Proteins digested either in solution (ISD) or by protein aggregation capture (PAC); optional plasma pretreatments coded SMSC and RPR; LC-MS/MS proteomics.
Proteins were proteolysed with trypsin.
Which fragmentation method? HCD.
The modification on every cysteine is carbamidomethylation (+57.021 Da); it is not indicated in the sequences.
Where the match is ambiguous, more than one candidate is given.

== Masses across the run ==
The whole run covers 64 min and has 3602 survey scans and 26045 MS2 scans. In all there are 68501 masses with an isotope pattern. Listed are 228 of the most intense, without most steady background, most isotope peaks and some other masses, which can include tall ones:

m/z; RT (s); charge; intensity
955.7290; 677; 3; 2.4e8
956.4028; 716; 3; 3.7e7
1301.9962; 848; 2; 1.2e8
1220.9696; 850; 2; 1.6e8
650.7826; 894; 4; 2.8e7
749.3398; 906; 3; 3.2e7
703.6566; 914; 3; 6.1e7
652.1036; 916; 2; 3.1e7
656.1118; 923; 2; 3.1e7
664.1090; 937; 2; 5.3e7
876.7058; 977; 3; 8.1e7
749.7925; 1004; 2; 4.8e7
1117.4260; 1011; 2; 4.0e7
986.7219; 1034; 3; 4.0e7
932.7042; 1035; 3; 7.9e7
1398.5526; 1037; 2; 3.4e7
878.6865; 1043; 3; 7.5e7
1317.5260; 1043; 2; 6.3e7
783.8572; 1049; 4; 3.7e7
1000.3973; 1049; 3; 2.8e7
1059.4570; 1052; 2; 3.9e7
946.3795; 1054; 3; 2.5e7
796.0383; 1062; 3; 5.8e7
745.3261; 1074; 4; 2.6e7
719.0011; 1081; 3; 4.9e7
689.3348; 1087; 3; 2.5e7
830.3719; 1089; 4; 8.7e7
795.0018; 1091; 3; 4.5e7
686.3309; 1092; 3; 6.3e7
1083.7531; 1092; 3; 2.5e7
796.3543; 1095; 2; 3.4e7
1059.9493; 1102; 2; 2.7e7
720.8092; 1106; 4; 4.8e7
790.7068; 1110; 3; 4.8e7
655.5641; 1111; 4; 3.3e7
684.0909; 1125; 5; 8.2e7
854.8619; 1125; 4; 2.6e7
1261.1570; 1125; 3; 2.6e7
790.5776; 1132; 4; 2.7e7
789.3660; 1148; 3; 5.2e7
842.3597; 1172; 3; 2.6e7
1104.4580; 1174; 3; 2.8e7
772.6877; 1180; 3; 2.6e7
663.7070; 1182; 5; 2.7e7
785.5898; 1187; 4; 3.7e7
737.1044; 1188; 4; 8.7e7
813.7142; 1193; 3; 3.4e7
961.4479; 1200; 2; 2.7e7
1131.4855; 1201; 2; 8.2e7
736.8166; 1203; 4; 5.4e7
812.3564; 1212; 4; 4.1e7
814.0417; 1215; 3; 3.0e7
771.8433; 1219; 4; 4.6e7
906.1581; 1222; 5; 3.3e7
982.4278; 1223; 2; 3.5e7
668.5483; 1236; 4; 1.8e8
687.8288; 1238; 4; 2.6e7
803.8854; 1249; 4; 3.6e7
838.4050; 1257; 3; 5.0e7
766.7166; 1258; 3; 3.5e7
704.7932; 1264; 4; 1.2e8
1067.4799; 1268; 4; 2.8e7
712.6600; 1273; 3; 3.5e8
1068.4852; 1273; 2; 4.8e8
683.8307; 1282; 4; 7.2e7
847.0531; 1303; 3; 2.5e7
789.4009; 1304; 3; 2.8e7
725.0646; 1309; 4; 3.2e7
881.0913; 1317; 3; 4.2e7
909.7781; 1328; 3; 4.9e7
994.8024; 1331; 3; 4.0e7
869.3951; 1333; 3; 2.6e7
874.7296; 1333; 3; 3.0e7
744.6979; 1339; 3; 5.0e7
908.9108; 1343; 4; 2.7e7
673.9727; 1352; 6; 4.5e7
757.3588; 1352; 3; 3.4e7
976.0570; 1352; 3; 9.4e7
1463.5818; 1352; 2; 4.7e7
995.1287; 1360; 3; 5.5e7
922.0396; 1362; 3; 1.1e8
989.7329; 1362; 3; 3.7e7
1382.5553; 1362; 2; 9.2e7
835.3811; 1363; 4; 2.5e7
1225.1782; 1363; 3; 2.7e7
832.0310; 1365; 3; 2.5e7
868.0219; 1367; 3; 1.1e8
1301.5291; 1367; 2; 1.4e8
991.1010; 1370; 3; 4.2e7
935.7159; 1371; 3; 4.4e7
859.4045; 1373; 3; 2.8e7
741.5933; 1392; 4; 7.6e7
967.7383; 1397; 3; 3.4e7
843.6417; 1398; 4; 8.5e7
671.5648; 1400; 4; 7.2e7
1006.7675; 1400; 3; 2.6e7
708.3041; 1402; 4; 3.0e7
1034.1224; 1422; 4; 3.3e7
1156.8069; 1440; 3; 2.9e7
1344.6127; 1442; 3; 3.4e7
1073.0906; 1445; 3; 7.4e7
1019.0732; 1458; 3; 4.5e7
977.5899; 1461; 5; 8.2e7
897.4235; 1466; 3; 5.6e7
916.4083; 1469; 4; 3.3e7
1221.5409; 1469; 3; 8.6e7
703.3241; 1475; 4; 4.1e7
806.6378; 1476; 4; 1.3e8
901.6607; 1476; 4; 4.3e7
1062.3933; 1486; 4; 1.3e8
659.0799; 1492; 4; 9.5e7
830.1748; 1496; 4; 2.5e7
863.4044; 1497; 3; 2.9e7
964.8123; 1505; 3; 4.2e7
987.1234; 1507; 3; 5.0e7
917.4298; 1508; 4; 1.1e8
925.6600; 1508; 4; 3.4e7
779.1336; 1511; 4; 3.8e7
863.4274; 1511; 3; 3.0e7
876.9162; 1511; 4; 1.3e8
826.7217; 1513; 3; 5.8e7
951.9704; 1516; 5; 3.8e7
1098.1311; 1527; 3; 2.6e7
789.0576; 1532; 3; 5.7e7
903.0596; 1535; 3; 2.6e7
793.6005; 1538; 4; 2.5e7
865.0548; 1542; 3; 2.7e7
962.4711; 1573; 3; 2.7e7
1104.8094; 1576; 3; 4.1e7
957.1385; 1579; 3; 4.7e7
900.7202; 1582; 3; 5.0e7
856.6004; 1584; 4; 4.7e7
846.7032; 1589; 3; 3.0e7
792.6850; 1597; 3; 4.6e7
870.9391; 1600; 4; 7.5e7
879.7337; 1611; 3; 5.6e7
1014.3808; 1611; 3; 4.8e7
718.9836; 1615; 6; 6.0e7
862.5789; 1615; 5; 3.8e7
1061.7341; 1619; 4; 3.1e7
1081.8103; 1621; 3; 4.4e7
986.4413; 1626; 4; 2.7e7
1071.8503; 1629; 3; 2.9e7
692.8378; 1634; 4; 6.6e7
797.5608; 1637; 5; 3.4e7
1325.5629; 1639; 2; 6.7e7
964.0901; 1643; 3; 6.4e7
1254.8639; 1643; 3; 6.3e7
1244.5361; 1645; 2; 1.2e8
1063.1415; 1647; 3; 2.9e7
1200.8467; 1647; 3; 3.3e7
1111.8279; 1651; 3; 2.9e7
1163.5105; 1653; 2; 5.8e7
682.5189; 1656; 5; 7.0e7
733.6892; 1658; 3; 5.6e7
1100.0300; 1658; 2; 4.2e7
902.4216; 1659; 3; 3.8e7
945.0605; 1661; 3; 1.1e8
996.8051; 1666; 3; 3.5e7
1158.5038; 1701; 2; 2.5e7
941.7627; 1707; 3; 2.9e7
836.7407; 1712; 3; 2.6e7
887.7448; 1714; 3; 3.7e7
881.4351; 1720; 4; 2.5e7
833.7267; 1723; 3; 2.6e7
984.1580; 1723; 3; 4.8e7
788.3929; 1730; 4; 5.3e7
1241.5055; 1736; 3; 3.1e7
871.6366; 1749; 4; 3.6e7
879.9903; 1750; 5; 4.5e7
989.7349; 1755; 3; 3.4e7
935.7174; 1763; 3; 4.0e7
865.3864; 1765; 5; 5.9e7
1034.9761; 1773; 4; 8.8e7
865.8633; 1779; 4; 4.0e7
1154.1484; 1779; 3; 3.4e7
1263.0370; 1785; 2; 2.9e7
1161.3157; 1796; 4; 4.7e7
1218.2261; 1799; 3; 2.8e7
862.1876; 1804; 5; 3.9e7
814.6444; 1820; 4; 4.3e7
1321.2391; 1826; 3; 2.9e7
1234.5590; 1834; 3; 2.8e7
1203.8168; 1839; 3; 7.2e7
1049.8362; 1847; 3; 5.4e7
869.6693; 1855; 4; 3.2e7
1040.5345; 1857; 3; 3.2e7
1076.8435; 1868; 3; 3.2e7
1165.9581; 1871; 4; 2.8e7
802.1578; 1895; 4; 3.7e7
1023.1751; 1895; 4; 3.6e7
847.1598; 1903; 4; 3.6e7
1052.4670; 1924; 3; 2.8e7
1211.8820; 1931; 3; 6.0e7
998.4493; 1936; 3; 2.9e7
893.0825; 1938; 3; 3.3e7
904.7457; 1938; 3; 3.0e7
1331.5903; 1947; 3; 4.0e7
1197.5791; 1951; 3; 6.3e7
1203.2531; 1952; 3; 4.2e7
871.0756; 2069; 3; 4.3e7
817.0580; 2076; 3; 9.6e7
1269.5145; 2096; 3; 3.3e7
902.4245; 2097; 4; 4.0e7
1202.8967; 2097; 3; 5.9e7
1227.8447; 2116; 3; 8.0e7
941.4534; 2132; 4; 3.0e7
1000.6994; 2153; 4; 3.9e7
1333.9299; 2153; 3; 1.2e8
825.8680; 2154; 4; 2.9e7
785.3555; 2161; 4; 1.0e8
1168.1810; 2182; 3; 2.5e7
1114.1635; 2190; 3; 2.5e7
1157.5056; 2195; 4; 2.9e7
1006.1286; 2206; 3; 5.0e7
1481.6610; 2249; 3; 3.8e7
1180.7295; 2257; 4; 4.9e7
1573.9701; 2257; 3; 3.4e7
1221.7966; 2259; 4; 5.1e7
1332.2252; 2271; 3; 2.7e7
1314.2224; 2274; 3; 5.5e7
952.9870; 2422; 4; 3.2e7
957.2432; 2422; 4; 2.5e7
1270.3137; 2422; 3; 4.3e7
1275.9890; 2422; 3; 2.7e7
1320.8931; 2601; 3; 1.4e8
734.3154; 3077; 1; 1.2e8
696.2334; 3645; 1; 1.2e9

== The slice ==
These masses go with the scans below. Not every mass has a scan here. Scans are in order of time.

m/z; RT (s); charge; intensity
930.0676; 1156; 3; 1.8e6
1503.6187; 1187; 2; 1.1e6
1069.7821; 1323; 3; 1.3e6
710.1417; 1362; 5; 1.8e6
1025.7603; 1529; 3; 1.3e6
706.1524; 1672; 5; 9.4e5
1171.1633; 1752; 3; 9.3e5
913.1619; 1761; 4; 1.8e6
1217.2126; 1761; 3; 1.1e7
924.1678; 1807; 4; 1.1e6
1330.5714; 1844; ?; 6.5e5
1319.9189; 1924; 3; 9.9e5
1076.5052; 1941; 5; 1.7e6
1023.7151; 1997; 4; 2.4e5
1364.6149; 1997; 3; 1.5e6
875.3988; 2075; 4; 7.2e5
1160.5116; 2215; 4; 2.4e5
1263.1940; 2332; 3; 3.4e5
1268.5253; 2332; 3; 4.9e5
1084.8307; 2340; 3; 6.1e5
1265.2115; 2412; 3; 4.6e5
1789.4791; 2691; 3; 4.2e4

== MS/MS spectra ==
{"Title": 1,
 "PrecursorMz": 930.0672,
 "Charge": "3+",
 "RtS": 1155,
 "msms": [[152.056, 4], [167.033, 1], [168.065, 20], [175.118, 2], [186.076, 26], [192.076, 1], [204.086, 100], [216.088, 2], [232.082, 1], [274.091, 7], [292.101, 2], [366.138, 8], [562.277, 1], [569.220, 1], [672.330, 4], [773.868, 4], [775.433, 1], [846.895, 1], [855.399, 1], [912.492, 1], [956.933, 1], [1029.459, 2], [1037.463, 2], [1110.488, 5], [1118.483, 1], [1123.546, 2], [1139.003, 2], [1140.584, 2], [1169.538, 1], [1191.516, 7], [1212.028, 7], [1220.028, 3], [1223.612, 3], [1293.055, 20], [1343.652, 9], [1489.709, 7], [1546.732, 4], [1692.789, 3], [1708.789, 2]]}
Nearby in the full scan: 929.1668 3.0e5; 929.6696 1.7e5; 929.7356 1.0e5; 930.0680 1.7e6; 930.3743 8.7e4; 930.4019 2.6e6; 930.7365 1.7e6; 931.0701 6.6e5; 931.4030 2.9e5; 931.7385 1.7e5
Explained peaks: 175.118 [y1 +R], 775.433 [y7], 912.492 [y8 +H], 168.065 [HexNAc-2H2O], 186.076 [HexNAc-H2O], 204.086 [HexNAc], 366.138 [HexHexNAc], 672.330 [Y1++], 773.868 [Y2++], 846.895 [Y2+Fuc++], 1140.584 [Y0], 1343.652 [Y1], 1489.709 [Y1+Fuc], 1546.732 [Y2], 1692.789 [Y2+Fuc], 1708.789 [Y3]
Candidates: {"NNHTASILDR carrying about 1648 Da of N-glycan of unsettled composition": "90%"}

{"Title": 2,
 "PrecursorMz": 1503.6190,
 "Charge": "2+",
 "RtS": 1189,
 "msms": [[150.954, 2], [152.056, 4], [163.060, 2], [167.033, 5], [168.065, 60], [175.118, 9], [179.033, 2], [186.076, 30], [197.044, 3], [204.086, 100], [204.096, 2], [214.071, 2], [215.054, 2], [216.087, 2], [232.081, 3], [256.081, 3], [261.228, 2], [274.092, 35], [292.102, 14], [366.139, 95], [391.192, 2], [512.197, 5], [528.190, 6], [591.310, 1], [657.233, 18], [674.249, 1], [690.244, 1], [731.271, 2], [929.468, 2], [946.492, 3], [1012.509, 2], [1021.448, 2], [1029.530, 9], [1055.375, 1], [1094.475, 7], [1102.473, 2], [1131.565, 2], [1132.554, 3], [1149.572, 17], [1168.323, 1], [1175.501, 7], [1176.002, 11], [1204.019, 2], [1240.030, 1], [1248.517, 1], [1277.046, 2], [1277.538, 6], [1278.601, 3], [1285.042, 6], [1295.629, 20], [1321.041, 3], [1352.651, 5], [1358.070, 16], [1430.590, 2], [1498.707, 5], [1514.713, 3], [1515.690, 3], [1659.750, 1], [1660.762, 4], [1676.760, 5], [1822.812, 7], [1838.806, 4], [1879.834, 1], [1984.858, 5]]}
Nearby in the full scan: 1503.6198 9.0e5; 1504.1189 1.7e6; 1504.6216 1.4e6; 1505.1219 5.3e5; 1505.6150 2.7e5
Explained peaks: 175.118 [y1 +R], 391.192 [y3 +TD], 591.310 [y5 +TV], 168.065 [HexNAc-2H2O], 186.076 [HexNAc-H2O], 204.086 [HexNAc], 274.092 [NeuAc-H2O], 292.102 [NeuAc], 366.139 [HexHexNAc], 512.197 [HexHexNAcFuc], 528.190 [Hex2HexNAc], 657.233 [HexHexNAcNeuAc], 946.492 [Y0], 1149.572 [Y1], 1295.629 [Y1+Fuc], 1352.651 [Y2], 1498.707 [Y2+Fuc], 1514.713 [Y3], 1676.760 [Y4], 1838.806 [Y5]
Candidates: {"QN(HexNAc4Hex5Fuc1NeuAc1)LTVTDR": "90%"}

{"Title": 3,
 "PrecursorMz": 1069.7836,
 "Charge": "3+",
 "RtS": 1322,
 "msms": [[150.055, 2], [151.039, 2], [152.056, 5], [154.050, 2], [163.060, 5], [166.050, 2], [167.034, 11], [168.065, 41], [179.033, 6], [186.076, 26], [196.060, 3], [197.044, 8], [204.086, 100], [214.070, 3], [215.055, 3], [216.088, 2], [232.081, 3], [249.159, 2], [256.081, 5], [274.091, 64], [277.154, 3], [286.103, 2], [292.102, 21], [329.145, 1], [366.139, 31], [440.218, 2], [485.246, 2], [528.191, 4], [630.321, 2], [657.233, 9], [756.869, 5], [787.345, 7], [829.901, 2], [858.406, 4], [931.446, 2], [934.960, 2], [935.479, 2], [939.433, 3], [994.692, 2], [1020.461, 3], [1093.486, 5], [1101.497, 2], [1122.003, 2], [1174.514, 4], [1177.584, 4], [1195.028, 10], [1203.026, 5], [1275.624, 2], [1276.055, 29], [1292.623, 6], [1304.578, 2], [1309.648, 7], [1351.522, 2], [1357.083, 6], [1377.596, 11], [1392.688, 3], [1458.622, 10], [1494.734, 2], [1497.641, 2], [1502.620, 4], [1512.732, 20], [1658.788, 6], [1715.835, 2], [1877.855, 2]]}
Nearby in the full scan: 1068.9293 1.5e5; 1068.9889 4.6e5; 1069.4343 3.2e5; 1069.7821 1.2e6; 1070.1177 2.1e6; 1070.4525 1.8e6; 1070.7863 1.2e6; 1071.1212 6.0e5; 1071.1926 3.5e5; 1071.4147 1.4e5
Explained peaks: 485.246 [y4], 277.154 [b2 +YL], 440.218 [b3 +Y], 249.159 [a2], 168.065 [HexNAc-2H2O], 186.076 [HexNAc-H2O], 204.086 [HexNAc], 274.091 [NeuAc-H2O], 292.102 [NeuAc], 366.139 [HexHexNAc], 528.191 [Hex2HexNAc], 657.233 [HexHexNAcNeuAc], 756.869 [Y1++], 829.901 [Y1+Fuc++], 858.406 [Y2++], 931.446 [Y2+Fuc++], 939.433 [Y3++], 1020.461 [Y4++], 1101.497 [Y5++], 1309.648 [Y0], 1512.732 [Y1], 1658.788 [Y1+Fuc], 1715.835 [Y2], 1877.855 [Y3]
Candidates: {"YLYLASN(HexNAc4Hex4Fuc1NeuAc1)HSNK": "90%"}

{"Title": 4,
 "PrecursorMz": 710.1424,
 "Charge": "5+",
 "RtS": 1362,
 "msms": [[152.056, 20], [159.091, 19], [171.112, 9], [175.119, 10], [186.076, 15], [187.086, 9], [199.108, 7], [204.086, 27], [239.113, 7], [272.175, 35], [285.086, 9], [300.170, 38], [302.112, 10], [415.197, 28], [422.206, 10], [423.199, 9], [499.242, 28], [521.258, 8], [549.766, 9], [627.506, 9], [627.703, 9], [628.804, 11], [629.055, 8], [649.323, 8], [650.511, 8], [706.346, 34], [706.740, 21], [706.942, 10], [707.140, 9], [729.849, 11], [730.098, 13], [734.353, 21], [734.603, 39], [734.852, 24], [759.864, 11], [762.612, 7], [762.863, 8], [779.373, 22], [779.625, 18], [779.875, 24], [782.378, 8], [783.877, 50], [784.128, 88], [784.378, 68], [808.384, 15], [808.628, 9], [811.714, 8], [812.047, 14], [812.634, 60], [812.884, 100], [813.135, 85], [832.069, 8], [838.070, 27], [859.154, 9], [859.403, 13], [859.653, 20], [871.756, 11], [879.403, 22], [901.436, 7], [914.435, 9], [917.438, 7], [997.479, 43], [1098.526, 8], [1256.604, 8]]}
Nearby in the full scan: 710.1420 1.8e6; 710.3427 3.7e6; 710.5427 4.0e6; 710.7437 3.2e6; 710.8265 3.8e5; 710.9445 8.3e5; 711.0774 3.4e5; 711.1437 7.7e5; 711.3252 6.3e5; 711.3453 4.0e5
Explained peaks: 175.119 [y1 +R], 649.323 [y7], 706.346 [y8 +G], 422.206 [y9++ +H], 997.479 [y11 +PG], 499.242 [y11++], 1098.526 [y12 +T], 549.766 [y12++], 1256.604 [y28++], 838.070 [y28+++], 871.756 [y29+++ +T], 917.438 [y30+++ +H], 300.170 [b2 +IW], 415.197 [b3 +D], 779.373 [b7-H2O], 272.175 [a2], 706.740 [parent-NH3^5], 423.199 [internal TPSH], 159.091 [Imm-W], 706.942 [parent-NH3^5 iso1], 707.140 [parent-NH3^5 iso2]
Candidates: {"IWDPTPSHTPAGAATPGRGDTPGHATPGHGGATSSAR": "90%"}

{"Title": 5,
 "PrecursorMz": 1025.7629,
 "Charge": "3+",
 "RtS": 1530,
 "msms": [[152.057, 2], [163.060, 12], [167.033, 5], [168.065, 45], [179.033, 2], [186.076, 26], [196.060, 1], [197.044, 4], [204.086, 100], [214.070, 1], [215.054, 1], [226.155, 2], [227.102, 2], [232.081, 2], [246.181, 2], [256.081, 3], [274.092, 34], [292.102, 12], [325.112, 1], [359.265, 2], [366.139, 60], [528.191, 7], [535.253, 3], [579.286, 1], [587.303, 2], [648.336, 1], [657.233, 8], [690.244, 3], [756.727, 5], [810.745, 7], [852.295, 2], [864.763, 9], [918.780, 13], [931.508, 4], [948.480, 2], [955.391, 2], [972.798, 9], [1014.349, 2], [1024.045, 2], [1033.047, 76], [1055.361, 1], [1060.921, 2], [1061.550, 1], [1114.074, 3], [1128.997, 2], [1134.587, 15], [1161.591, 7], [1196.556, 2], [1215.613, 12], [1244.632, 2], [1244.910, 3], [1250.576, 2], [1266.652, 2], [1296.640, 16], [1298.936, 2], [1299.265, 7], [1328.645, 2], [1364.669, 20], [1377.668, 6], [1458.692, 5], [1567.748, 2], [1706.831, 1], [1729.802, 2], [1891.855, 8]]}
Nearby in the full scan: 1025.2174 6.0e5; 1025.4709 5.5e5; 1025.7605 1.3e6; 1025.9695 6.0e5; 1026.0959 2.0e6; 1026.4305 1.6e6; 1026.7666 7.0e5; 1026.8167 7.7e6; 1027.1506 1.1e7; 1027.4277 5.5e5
Explained peaks: 535.253 [y4], 648.336 [y5 +I], 948.480 [y8 +TAQ], 168.065 [HexNAc-2H2O], 186.076 [HexNAc-H2O], 204.086 [HexNAc], 274.092 [NeuAc-H2O], 292.102 [NeuAc], 366.139 [HexHexNAc], 528.191 [Hex2HexNAc], 657.233 [HexHexNAcNeuAc], 1161.591 [Y0], 1364.669 [Y1], 1567.748 [Y2], 1729.802 [Y3], 1891.855 [Y4]
Candidates: {"N(HexNAc4Hex5NeuAc1)VTAQICIDK": "90%"}

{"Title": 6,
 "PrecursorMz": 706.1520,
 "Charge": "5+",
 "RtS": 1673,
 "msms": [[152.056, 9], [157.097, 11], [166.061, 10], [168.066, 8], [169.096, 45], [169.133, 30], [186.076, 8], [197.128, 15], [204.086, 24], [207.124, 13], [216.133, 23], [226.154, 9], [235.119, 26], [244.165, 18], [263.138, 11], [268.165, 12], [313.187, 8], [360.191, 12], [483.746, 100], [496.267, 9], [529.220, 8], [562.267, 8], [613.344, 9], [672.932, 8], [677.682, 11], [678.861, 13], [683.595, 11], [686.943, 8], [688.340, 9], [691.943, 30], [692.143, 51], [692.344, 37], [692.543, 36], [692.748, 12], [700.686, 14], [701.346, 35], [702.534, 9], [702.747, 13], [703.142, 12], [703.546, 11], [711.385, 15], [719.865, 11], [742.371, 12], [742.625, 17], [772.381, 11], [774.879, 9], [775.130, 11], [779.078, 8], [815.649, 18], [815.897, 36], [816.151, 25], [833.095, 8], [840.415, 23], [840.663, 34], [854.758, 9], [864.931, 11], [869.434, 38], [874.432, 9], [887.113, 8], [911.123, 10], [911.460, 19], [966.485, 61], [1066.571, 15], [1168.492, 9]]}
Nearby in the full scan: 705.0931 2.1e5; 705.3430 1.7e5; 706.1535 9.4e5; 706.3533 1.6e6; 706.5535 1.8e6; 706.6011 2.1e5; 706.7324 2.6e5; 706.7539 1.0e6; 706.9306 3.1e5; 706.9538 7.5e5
Explained peaks: 244.165 [y2 +PK], 701.346 [y7], 772.381 [y8 +A], 869.434 [y9 +P], 966.485 [y10 +P], 483.746 [y10++], 719.865 [y15++], 911.123 [y27+++], 691.943 [y33^5], 169.096 [b2 +AP], 268.165 [b3 +V], 562.267 [b5 +YM], 226.154 [y2-H2O], 313.187 [y3-H2O], 157.097 [y3-H2O++], 702.747 [parent-NH3^5], 360.191 [internal PVY], 529.220 [internal YMPH], 692.143 [y33^5 iso1], 692.344 [y33^5 iso2], 692.543 [y33^5 iso3], 911.460 [y27+++ iso1]
Candidates: {"APVYMPHPETPSKPSPCLVGEASKPPAPSEGSPK": "90%"}

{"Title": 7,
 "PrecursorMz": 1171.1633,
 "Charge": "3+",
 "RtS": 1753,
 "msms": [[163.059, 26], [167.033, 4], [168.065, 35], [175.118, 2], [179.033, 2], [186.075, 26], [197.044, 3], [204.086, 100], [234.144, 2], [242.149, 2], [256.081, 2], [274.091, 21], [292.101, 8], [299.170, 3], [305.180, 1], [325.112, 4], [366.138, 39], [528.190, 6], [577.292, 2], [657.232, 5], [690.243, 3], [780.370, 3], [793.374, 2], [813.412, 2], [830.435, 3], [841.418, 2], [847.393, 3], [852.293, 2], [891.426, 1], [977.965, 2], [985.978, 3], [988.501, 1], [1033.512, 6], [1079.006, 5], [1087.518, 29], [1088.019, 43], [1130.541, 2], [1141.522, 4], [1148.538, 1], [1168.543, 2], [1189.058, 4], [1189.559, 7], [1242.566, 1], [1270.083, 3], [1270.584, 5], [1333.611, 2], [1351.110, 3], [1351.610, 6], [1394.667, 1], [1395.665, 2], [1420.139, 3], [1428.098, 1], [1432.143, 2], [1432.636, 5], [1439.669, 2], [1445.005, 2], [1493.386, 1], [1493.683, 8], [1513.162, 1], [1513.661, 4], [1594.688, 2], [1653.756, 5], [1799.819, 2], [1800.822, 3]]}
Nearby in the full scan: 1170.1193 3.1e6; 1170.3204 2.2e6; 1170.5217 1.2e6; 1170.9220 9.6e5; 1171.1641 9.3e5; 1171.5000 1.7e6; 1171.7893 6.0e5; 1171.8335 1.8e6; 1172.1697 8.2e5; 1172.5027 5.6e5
Explained peaks: 234.144 [y2 +SK], 305.180 [y3 +A], 577.292 [y6 +SAN], 830.435 [y9 +PGV], 1130.541 [y12 +GQD], 242.149 [b2 +LQ], 299.170 [b3 +G], 841.418 [b7], 1141.522 [b10 +GQD], 1394.667 [b13 +PGV], 813.412 [y9-NH3], 168.065 [HexNAc-2H2O], 186.075 [HexNAc-H2O], 204.086 [HexNAc], 366.138 [HexHexNAc], 528.190 [Hex2HexNAc], 985.978 [Y0++], 1087.518 [Y1++], 1189.058 [Y2++], 1270.083 [Y3++], 1351.110 [Y4++], 1432.143 [Y5++], 1088.019 [Y1++ iso1], 1189.559 [Y2++ iso1], 1270.584 [Y3++ iso1], 1351.610 [Y4++ iso1], 1395.665 [b13 iso1], 1432.636 [Y5++ iso1]
Candidates: {"LQGLENWGQDPGVSANASK with an N-glycan of about 1541 Da, composition not settled": "90%"}

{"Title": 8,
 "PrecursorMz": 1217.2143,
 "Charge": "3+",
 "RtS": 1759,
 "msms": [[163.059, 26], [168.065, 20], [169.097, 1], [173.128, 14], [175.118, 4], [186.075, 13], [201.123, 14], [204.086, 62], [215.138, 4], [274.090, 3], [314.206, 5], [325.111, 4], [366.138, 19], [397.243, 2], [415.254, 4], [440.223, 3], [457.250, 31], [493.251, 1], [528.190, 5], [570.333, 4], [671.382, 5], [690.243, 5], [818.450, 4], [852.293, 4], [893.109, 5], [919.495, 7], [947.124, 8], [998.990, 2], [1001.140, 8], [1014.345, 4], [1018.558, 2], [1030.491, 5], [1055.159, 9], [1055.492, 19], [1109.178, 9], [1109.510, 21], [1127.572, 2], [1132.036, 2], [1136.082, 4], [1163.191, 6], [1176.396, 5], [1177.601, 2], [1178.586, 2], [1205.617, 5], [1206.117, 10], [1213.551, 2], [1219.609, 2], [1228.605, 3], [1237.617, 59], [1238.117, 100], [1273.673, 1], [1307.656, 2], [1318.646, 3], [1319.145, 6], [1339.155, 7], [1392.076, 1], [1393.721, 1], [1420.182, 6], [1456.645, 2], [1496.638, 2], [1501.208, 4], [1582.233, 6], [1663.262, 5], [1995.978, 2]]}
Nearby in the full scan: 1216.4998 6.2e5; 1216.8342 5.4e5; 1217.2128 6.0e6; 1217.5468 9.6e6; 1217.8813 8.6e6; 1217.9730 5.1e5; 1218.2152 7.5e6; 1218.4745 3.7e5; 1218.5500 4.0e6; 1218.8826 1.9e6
Explained peaks: 175.118 [y1 +R], 457.250 [y4 +PAN], 570.333 [y5 +I], 671.382 [y6 +T], 818.450 [y7 +F], 919.495 [y8 +T], 1018.558 [y9 +V], 201.123 [b2 +TV], 314.206 [b3 +L], 415.254 [b4 +T], 440.223 [y4-NH3], 1318.646 [y12-H2O], 397.243 [b4-H2O], 173.128 [a2], 168.065 [HexNAc-2H2O], 186.075 [HexNAc-H2O], 204.086 [HexNAc], 366.138 [HexHexNAc], 528.190 [Hex2HexNAc], 893.109 [Y2+++], 947.124 [Y3+++], 1001.140 [Y4+++], 1055.159 [Y5+++], 1136.082 [Y0++], 1237.617 [Y1++], 1339.155 [Y2++], 1420.182 [Y3++], 1501.208 [Y4++], 1582.233 [Y5++], 169.097 [internal PA], 215.138 [internal LT], 1055.492 [Y5+++ iso1], 1238.117 [Y1++ iso1]
Candidates: {"TVLTPATNHM(ox)GN(HexNAc2Hex6)VTFTIPANR": "90%"}

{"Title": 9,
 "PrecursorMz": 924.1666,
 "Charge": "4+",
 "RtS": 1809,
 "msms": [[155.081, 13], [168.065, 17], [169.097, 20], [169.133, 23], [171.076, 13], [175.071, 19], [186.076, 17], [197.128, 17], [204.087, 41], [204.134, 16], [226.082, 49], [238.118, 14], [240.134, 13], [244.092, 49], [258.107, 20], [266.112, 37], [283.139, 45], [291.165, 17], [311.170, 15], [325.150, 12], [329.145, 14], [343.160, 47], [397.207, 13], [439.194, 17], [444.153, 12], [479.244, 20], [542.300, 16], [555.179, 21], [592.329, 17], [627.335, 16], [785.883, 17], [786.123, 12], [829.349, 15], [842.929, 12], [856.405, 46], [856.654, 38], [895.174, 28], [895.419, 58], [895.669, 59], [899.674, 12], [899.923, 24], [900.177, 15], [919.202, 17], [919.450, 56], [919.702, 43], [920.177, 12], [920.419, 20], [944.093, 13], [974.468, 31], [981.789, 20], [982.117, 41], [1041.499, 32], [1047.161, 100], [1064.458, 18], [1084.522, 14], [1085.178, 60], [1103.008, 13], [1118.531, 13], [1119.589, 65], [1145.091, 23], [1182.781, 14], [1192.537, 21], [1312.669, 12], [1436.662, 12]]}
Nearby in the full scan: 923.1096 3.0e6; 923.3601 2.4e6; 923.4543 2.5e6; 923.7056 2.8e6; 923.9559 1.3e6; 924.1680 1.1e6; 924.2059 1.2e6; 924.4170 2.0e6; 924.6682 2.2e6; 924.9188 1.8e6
Explained peaks: 204.134 [y2 +GK], 291.165 [y3 +S], 479.244 [y5 +ST], 592.329 [y6 +L], 1119.589 [y11], 974.468 [y18++], 1103.008 [y21++ +GEA], 944.093 [y26+++], 981.789 [y27+++ +L], 1047.161 [y29+++ +PV], 1085.178 [y30+++ +N], 175.071 [b2 +SS], 555.179 [b5 +S(ph)VN], 244.092 [b3-H3PO4], 343.160 [b4-H3PO4], 899.674 [parent-H3PO4++++], 258.107 [internal GEA], 311.170 [internal VNP], 444.153 [internal PGCE], 899.923 [parent-H3PO4++++ iso1], 900.177 [parent-H3PO4++++ iso2], 982.117 [y27+++ iso1]
Candidates: {"SSS(ph)VNPVLEETHEGEAPGCEEQKPTSEILSTSGK": "75%", "S(ph)SSVNPVLEETHEGEAPGCEEQKPTSEILSTSGK": "5%", "SS(ph)SVNPVLEETHEGEAPGCEEQKPTSEILSTSGK": "5%"}
The doubt is over which residue is modified.

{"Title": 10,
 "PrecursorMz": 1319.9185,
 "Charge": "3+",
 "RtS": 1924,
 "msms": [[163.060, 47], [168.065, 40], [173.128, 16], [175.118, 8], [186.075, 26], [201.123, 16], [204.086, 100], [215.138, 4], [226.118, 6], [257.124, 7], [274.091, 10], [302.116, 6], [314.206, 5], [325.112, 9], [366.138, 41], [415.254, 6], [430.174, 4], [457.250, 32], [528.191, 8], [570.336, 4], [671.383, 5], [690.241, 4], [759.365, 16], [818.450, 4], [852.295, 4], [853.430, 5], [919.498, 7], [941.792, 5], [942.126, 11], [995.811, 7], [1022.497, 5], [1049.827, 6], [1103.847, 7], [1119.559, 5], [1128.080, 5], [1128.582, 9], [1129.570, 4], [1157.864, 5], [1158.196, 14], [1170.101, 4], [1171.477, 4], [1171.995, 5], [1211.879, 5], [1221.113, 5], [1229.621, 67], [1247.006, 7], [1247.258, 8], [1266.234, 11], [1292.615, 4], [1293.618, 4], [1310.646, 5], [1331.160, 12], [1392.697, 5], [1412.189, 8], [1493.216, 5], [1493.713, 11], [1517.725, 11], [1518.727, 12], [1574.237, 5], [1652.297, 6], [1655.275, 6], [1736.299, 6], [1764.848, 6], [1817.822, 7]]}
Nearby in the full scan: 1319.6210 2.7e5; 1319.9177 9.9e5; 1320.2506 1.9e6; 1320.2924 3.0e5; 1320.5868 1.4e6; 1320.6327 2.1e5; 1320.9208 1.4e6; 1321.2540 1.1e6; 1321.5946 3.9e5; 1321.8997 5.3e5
Explained peaks: 175.118 [y1 +R], 457.250 [y4 +PAN], 570.336 [y5 +I], 671.383 [y6 +T], 818.450 [y7 +F], 919.498 [y8 +T], 201.123 [b2 +TV], 314.206 [b3 +L], 415.254 [b4 +T], 173.128 [a2], 168.065 [HexNAc-2H2O], 186.075 [HexNAc-H2O], 204.086 [HexNAc], 366.138 [HexHexNAc], 528.191 [Hex2HexNAc], 941.792 [Y3+++], 995.811 [Y4+++], 1049.827 [Y5+++], 1128.080 [Y0++], 1229.621 [Y1++], 1331.160 [Y2++], 1412.189 [Y3++], 1493.216 [Y4++], 1574.237 [Y5++], 215.138 [internal LT], 942.126 [Y3+++ iso1], 1128.582 [Y0++ iso1], 1493.713 [Y4++ iso1]
Candidates: {"TVLTPATNHMGNVTFTIPANR carrying about 1703 Da of N-glycan of unsettled composition": "90%"}

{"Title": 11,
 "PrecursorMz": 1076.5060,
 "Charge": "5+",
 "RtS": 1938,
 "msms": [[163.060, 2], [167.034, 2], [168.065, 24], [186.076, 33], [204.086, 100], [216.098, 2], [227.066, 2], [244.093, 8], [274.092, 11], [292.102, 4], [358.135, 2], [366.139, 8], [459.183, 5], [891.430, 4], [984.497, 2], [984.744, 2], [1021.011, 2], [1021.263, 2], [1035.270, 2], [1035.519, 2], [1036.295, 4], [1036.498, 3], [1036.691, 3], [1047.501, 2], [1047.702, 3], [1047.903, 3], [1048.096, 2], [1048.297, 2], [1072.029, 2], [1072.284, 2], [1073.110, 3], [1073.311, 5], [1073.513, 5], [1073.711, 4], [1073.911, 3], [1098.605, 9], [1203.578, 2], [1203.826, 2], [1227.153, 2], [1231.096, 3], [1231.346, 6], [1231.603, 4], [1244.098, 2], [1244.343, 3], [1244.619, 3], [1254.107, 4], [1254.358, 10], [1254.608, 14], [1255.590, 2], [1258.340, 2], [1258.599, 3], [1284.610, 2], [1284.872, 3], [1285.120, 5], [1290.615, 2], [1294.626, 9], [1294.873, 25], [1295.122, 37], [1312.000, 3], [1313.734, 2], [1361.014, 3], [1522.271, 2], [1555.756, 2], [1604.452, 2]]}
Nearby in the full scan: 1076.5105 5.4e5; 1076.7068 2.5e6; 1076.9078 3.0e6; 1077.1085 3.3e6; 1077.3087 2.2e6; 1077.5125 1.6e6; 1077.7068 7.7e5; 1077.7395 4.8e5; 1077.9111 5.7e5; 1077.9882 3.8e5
Explained peaks: -
Candidates: no reliable match

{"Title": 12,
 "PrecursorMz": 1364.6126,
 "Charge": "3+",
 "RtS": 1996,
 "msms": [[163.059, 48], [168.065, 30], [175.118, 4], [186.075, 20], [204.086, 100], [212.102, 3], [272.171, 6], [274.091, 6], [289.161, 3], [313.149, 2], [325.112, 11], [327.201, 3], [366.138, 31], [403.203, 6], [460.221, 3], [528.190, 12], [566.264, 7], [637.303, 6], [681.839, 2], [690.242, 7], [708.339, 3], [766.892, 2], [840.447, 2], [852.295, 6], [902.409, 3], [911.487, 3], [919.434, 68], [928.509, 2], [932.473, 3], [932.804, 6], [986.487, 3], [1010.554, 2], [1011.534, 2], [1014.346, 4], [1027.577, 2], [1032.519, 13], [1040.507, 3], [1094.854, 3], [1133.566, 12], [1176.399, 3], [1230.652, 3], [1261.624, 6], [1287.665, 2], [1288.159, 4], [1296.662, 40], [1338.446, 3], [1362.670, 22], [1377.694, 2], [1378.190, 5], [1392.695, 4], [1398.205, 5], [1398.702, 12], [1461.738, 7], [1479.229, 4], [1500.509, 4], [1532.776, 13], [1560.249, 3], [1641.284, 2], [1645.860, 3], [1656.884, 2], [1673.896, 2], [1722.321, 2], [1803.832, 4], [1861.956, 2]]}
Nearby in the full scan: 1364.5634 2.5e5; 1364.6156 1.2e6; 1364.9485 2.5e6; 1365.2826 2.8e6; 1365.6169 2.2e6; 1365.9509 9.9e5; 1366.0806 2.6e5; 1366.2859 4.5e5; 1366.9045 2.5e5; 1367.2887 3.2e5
Explained peaks: 175.118 [y1 +R], 289.161 [y2 +N], 403.203 [y3 +N], 566.264 [y4 +Y], 637.303 [y5 +A], 708.339 [y6 +A], 919.434 [y8 +PN], 460.221 [y8++], 1032.519 [y9 +L], 1133.566 [y10 +T], 1261.624 [y11 +Q], 1362.670 [y12 +T], 681.839 [y12++], 1461.738 [y13 +V], 1532.776 [y14 +A], 766.892 [y14++], 1645.860 [y15 +I], 327.201 [b3 +VNL], 928.509 [b9], 1027.577 [b10 +V], 902.409 [y8-NH3], 840.447 [b8-NH3], 911.487 [b9-NH3], 1010.554 [b10-NH3], 168.065 [HexNAc-2H2O], 186.075 [HexNAc-H2O], 204.086 [HexNAc], 366.138 [HexHexNAc], 528.190 [Hex2HexNAc], 932.473 [Y2+++], 986.487 [Y3+++], 1040.507 [Y4+++], 1296.662 [Y1++], 1398.205 [Y2++], 1479.229 [Y3++], 1560.249 [Y4++], 1641.284 [Y5++], 212.102 [internal PN], 932.804 [Y2+++ iso1], 1398.702 [Y2++ iso1]
Candidates: {"VNLTTNTIAVTQTLPNAAYNNR, glycosylated (about 1703 Da of glycan, composition uncertain)": "90%"}

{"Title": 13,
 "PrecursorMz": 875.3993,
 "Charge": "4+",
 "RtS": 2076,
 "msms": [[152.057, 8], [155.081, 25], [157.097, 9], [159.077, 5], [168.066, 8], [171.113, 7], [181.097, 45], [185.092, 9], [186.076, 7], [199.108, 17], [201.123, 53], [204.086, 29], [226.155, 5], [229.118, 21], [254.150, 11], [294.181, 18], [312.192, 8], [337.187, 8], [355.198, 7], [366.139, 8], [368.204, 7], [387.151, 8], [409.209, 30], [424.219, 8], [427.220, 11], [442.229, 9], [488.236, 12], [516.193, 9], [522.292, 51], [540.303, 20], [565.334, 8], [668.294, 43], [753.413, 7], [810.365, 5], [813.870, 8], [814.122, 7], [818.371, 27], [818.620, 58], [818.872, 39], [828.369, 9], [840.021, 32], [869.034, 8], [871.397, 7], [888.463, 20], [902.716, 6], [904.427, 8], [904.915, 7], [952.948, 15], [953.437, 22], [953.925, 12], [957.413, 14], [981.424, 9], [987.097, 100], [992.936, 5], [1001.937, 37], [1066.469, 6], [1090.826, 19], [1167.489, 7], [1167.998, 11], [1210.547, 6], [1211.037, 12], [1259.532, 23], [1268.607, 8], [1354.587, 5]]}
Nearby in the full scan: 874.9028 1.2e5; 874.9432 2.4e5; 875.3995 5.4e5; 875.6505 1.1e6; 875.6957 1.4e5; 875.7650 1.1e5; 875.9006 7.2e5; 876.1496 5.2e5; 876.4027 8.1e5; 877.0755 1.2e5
Explained peaks: 488.236 [y4], 1001.937 [y17++], 668.294 [y17+++], 1066.469 [y18++ +E], 1167.489 [y20++ +SD], 1259.532 [y22++ +PS], 840.021 [y22+++], 869.034 [y23+++ +S], 902.716 [y24+++ +T], 987.097 [y27+++ +PGV], 1090.826 [y30+++ +PTI], 818.371 [y30++++], 229.118 [b2 +DL], 427.220 [b4 +PT], 540.303 [b5 +I], 904.427 [y16-H3PO4++], 952.948 [y17-H3PO4++], 992.936 [y17-H2O++], 1210.547 [y22-H3PO4++], 409.209 [b4-H2O], 522.292 [b5-H2O], 201.123 [a2], 155.081 [internal PG], 157.097 [internal GV], 159.077 [internal AS], 171.113 [internal PT-CO], 181.097 [internal PT-H2O], 185.092 [internal SP], 199.108 [internal PT], 254.150 [internal PGV], 294.181 [internal LPT-H2O], 312.192 [internal LPT], 355.198 [internal PGVT], 387.151 [internal PSSD], 442.229 [internal PGVTS], 516.193 [internal PSSDE], 565.334 [internal PTIPGV], 818.620 [y30++++ iso1], 818.872 [y30++++ iso2], 1167.998 [y20++ iso1]
Candidates: {"DLPTIPGVTSPSSDEPPMEASQSHLRNS(ph)PEDK": "60%", "DLPTIPGVTSPSSDEPPMEAS(ph)QSHLRNSPEDK": "15%", "DLPTIPGVTSPSSDEPPMEASQS(ph)HLRNSPEDK": "10%"}
The doubt is over which residue is modified.

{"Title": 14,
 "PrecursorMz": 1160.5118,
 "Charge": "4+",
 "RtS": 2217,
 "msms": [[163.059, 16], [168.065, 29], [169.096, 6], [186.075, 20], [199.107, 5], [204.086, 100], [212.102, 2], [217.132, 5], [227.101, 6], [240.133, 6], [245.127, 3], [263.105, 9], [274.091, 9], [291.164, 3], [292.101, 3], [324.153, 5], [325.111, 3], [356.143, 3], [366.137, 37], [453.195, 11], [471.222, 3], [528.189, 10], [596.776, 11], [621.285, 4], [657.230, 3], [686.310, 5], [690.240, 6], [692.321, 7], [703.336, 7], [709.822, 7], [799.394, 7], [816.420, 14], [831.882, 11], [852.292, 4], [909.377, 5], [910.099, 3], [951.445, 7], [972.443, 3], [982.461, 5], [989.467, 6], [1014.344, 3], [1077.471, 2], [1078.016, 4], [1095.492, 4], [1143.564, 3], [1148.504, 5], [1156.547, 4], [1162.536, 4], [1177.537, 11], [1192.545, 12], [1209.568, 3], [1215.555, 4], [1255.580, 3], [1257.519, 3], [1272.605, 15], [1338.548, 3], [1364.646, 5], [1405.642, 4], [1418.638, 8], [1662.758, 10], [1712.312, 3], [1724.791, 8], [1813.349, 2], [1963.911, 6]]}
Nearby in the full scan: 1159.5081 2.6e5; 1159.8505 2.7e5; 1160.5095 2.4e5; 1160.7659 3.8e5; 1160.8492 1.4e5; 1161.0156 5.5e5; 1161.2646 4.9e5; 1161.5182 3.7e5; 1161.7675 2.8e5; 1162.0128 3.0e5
Explained peaks: -
Candidates: unassigned

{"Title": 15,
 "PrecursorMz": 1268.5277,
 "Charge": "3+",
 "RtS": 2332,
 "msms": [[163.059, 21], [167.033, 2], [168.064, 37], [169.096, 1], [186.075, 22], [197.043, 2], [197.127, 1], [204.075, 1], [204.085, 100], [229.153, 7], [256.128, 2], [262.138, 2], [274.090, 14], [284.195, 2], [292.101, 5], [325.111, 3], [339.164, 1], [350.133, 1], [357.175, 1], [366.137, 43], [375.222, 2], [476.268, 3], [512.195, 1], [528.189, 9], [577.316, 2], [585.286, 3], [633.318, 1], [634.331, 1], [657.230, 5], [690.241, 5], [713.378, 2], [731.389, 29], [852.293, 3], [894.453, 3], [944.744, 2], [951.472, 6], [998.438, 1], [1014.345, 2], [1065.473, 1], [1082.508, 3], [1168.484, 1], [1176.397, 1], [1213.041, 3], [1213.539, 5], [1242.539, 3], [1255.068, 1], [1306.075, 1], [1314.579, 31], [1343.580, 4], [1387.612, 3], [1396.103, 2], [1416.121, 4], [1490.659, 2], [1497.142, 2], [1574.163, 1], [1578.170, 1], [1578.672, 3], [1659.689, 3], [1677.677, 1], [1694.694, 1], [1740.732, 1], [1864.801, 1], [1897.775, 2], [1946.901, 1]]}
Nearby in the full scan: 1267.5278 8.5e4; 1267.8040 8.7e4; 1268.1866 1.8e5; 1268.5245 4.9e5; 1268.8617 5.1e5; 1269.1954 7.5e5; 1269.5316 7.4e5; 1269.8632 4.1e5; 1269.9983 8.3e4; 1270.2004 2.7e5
Explained peaks: 262.138 [y2 +DK], 375.222 [y3 +L], 476.268 [y4 +T], 577.316 [y5 +T], 634.331 [y6 +G], 731.389 [y7 +P], 894.453 [y8 +Y], 951.472 [y9 +G], 1242.539 [y11 +CM], 1490.659 [y13 +FT], 284.195 [b3 +LGI], 633.318 [b6 +YAD], 1343.580 [b12], 1694.694 [b15 +MGY], 713.378 [y7-H2O], 1065.473 [b10-NH3], 1677.677 [b15-NH3], 168.064 [HexNAc-2H2O], 186.075 [HexNAc-H2O], 204.085 [HexNAc], 366.137 [HexHexNAc], 528.189 [Hex2HexNAc], 998.438 [Y3+++], 1213.041 [Y0++], 1314.579 [Y1++], 1416.121 [Y2++], 1497.142 [Y3++], 1578.170 [Y4++], 256.128 [internal PGT], 350.133 [internal YAD], 357.175 [internal PGTT], 585.286 [internal PGTTLD], 1213.539 [Y0++ iso1], 1578.672 [Y4++ iso1]
Candidates: {"LGIYADMGNFTCMGYPGTTLDK with an N-glycan of about 1378 Da, composition not settled": "90%"}

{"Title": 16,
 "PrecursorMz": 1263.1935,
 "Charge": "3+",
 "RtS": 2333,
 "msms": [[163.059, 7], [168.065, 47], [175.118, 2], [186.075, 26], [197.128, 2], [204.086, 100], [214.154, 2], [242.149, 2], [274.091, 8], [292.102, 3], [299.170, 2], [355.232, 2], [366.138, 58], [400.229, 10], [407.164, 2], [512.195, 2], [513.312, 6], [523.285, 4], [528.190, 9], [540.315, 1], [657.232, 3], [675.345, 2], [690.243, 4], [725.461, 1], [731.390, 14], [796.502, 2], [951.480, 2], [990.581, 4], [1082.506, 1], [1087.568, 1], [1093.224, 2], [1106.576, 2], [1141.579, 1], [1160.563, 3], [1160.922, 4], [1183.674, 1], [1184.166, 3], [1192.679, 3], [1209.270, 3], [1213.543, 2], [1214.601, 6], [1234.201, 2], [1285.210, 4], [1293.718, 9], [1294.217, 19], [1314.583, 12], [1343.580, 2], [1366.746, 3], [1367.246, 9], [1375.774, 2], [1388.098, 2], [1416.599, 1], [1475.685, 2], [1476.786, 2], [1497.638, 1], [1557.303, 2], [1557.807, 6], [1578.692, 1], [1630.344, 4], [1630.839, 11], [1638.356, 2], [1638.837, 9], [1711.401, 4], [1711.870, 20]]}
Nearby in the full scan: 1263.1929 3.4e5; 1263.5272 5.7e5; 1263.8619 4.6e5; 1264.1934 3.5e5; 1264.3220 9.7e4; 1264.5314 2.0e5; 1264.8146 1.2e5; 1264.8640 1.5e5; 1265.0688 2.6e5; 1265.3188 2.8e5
Explained peaks: -
Candidates: unidentified

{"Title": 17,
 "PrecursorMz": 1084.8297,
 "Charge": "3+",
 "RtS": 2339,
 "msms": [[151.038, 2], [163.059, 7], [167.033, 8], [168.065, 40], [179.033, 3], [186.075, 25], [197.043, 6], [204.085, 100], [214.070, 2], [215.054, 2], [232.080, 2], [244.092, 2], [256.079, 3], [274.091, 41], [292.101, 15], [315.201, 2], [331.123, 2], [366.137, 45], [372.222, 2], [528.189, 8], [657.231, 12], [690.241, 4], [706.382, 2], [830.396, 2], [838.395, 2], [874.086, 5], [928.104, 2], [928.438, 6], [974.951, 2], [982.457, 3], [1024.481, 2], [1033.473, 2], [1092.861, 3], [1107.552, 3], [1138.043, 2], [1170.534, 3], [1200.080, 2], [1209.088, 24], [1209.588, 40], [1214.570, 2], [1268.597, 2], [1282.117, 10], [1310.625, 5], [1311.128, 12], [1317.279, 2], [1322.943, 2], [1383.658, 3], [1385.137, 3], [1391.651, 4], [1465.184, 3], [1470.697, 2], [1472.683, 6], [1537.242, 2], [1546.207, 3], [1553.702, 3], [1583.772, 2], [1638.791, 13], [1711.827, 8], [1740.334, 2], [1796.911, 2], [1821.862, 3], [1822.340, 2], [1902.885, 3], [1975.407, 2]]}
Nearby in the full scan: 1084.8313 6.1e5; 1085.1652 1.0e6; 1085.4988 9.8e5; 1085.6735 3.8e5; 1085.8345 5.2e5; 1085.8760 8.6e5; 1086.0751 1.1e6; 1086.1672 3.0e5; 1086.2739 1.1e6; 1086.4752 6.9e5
Explained peaks: -
Candidates: no confident match

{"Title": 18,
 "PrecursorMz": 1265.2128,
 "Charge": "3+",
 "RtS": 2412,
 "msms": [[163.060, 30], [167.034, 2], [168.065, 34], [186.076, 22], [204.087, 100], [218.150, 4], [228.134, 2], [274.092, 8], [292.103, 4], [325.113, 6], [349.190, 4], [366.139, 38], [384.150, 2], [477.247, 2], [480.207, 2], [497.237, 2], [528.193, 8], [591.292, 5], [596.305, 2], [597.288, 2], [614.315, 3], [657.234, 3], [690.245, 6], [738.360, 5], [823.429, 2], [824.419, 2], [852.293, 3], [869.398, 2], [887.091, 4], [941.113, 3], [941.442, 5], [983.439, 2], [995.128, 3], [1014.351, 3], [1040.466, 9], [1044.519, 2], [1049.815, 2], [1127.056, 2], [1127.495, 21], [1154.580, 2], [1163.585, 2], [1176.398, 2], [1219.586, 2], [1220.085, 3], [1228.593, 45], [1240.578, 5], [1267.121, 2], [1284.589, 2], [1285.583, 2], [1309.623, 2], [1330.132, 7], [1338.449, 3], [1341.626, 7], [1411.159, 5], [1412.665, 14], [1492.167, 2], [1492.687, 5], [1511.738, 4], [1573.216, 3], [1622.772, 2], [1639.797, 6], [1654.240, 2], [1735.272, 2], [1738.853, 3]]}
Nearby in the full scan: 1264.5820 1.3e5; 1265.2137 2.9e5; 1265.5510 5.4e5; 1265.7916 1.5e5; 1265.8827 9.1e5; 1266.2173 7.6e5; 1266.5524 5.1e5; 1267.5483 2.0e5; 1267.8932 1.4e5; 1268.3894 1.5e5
Explained peaks: 218.150 [y2 +AK], 349.190 [y3 +M], 477.247 [y4 +Q], 591.292 [y5 +N], 738.360 [y6 +F], 869.398 [y7 +M], 983.439 [y8 +N], 1040.466 [y9 +G], 1127.495 [y10 +S], 1240.578 [y11 +I], 1341.626 [y12 +T], 1412.665 [y13 +A], 1511.738 [y14 +V], 1639.797 [y15 +Q], 1738.853 [y16 +V], 614.315 [b6], 1622.772 [y15-NH3], 384.150 [b4-H2O], 497.237 [b5-H2O], 596.305 [b6-H2O], 597.288 [b6-NH3], 823.429 [b8-H2O], 824.419 [b8-NH3], 168.065 [HexNAc-2H2O], 186.076 [HexNAc-H2O], 204.087 [HexNAc], 366.139 [HexHexNAc], 528.193 [Hex2HexNAc], 887.091 [Y2+++], 941.113 [Y3+++], 995.128 [Y4+++], 1127.056 [Y0++], 1228.593 [Y1++], 1330.132 [Y2++], 1411.159 [Y3++], 1573.216 [Y5++], 228.134 [internal VQ], 941.442 [Y3+++ iso1]
Candidates: {"ENGTLVQVATISGNMFNQMAK, glycosylated (about 1541 Da of glycan, composition uncertain)": "90%"}

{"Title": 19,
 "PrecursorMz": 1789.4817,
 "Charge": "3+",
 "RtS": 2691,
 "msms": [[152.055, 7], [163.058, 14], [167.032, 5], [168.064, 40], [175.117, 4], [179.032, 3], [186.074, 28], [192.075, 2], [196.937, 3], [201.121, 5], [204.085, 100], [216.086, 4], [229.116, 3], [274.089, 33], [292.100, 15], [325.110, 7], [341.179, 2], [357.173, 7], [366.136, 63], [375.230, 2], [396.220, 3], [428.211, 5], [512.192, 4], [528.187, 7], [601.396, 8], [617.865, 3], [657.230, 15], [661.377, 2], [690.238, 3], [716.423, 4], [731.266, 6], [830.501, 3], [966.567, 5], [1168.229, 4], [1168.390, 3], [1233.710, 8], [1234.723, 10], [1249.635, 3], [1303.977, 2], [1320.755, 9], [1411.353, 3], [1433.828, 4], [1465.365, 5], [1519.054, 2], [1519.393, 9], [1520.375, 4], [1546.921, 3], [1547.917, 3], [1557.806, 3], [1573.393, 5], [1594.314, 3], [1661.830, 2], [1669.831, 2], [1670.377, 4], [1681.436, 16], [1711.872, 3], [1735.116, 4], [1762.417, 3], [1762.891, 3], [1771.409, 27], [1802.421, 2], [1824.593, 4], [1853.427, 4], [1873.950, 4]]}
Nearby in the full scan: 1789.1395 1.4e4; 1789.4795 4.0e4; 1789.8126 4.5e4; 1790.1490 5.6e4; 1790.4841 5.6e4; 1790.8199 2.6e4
Explained peaks: -
Candidates: unknown

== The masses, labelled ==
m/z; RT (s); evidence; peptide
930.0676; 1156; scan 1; NNHTASILDR, glycosylated (about 1648 Da of glycan, composition uncertain)
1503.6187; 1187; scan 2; QN(HexNAc4Hex5Fuc1NeuAc1)LTVTDR
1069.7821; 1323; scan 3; YLYLASN(HexNAc4Hex4Fuc1NeuAc1)HSNK
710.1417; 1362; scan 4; IWDPTPSHTPAGAATPGRGDTPGHATPGHGGATSSAR
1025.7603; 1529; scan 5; N(HexNAc4Hex5NeuAc1)VTAQICIDK
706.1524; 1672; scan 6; APVYMPHPETPSKPSPCLVGEASKPPAPSEGSPK
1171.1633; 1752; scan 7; LQGLENWGQDPGVSANASK plus an N-glycan near 1541 Da; its composition is open
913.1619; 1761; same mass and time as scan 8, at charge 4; TVLTPATNHM(ox)GN(HexNAc2Hex6)VTFTIPANR
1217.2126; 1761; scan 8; TVLTPATNHM(ox)GN(HexNAc2Hex6)VTFTIPANR
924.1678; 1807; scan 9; SSS(ph)VNPVLEETHEGEAPGCEEQKPTSEILSTSGK (site uncertain)
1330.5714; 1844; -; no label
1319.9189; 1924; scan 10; TVLTPATNHMGNVTFTIPANR plus an N-glycan near 1703 Da; its composition is open
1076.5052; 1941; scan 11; no label
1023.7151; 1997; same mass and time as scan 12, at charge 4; VNLTTNTIAVTQTLPNAAYNNR, glycosylated (about 1703 Da of glycan, composition uncertain)
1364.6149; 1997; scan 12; VNLTTNTIAVTQTLPNAAYNNR plus an N-glycan near 1703 Da; its composition is open
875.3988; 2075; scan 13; DLPTIPGVTSPSSDEPPMEASQSHLRNS(ph)PEDK (site uncertain)
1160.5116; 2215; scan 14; no label
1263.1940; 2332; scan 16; no label
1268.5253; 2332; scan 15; LGIYADMGNFTCMGYPGTTLDK carrying about 1378 Da of N-glycan of unsettled composition
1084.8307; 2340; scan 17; no label
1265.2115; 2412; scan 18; ENGTLVQVATISGNMFNQMAK plus an N-glycan near 1541 Da; its composition is open
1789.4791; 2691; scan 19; no label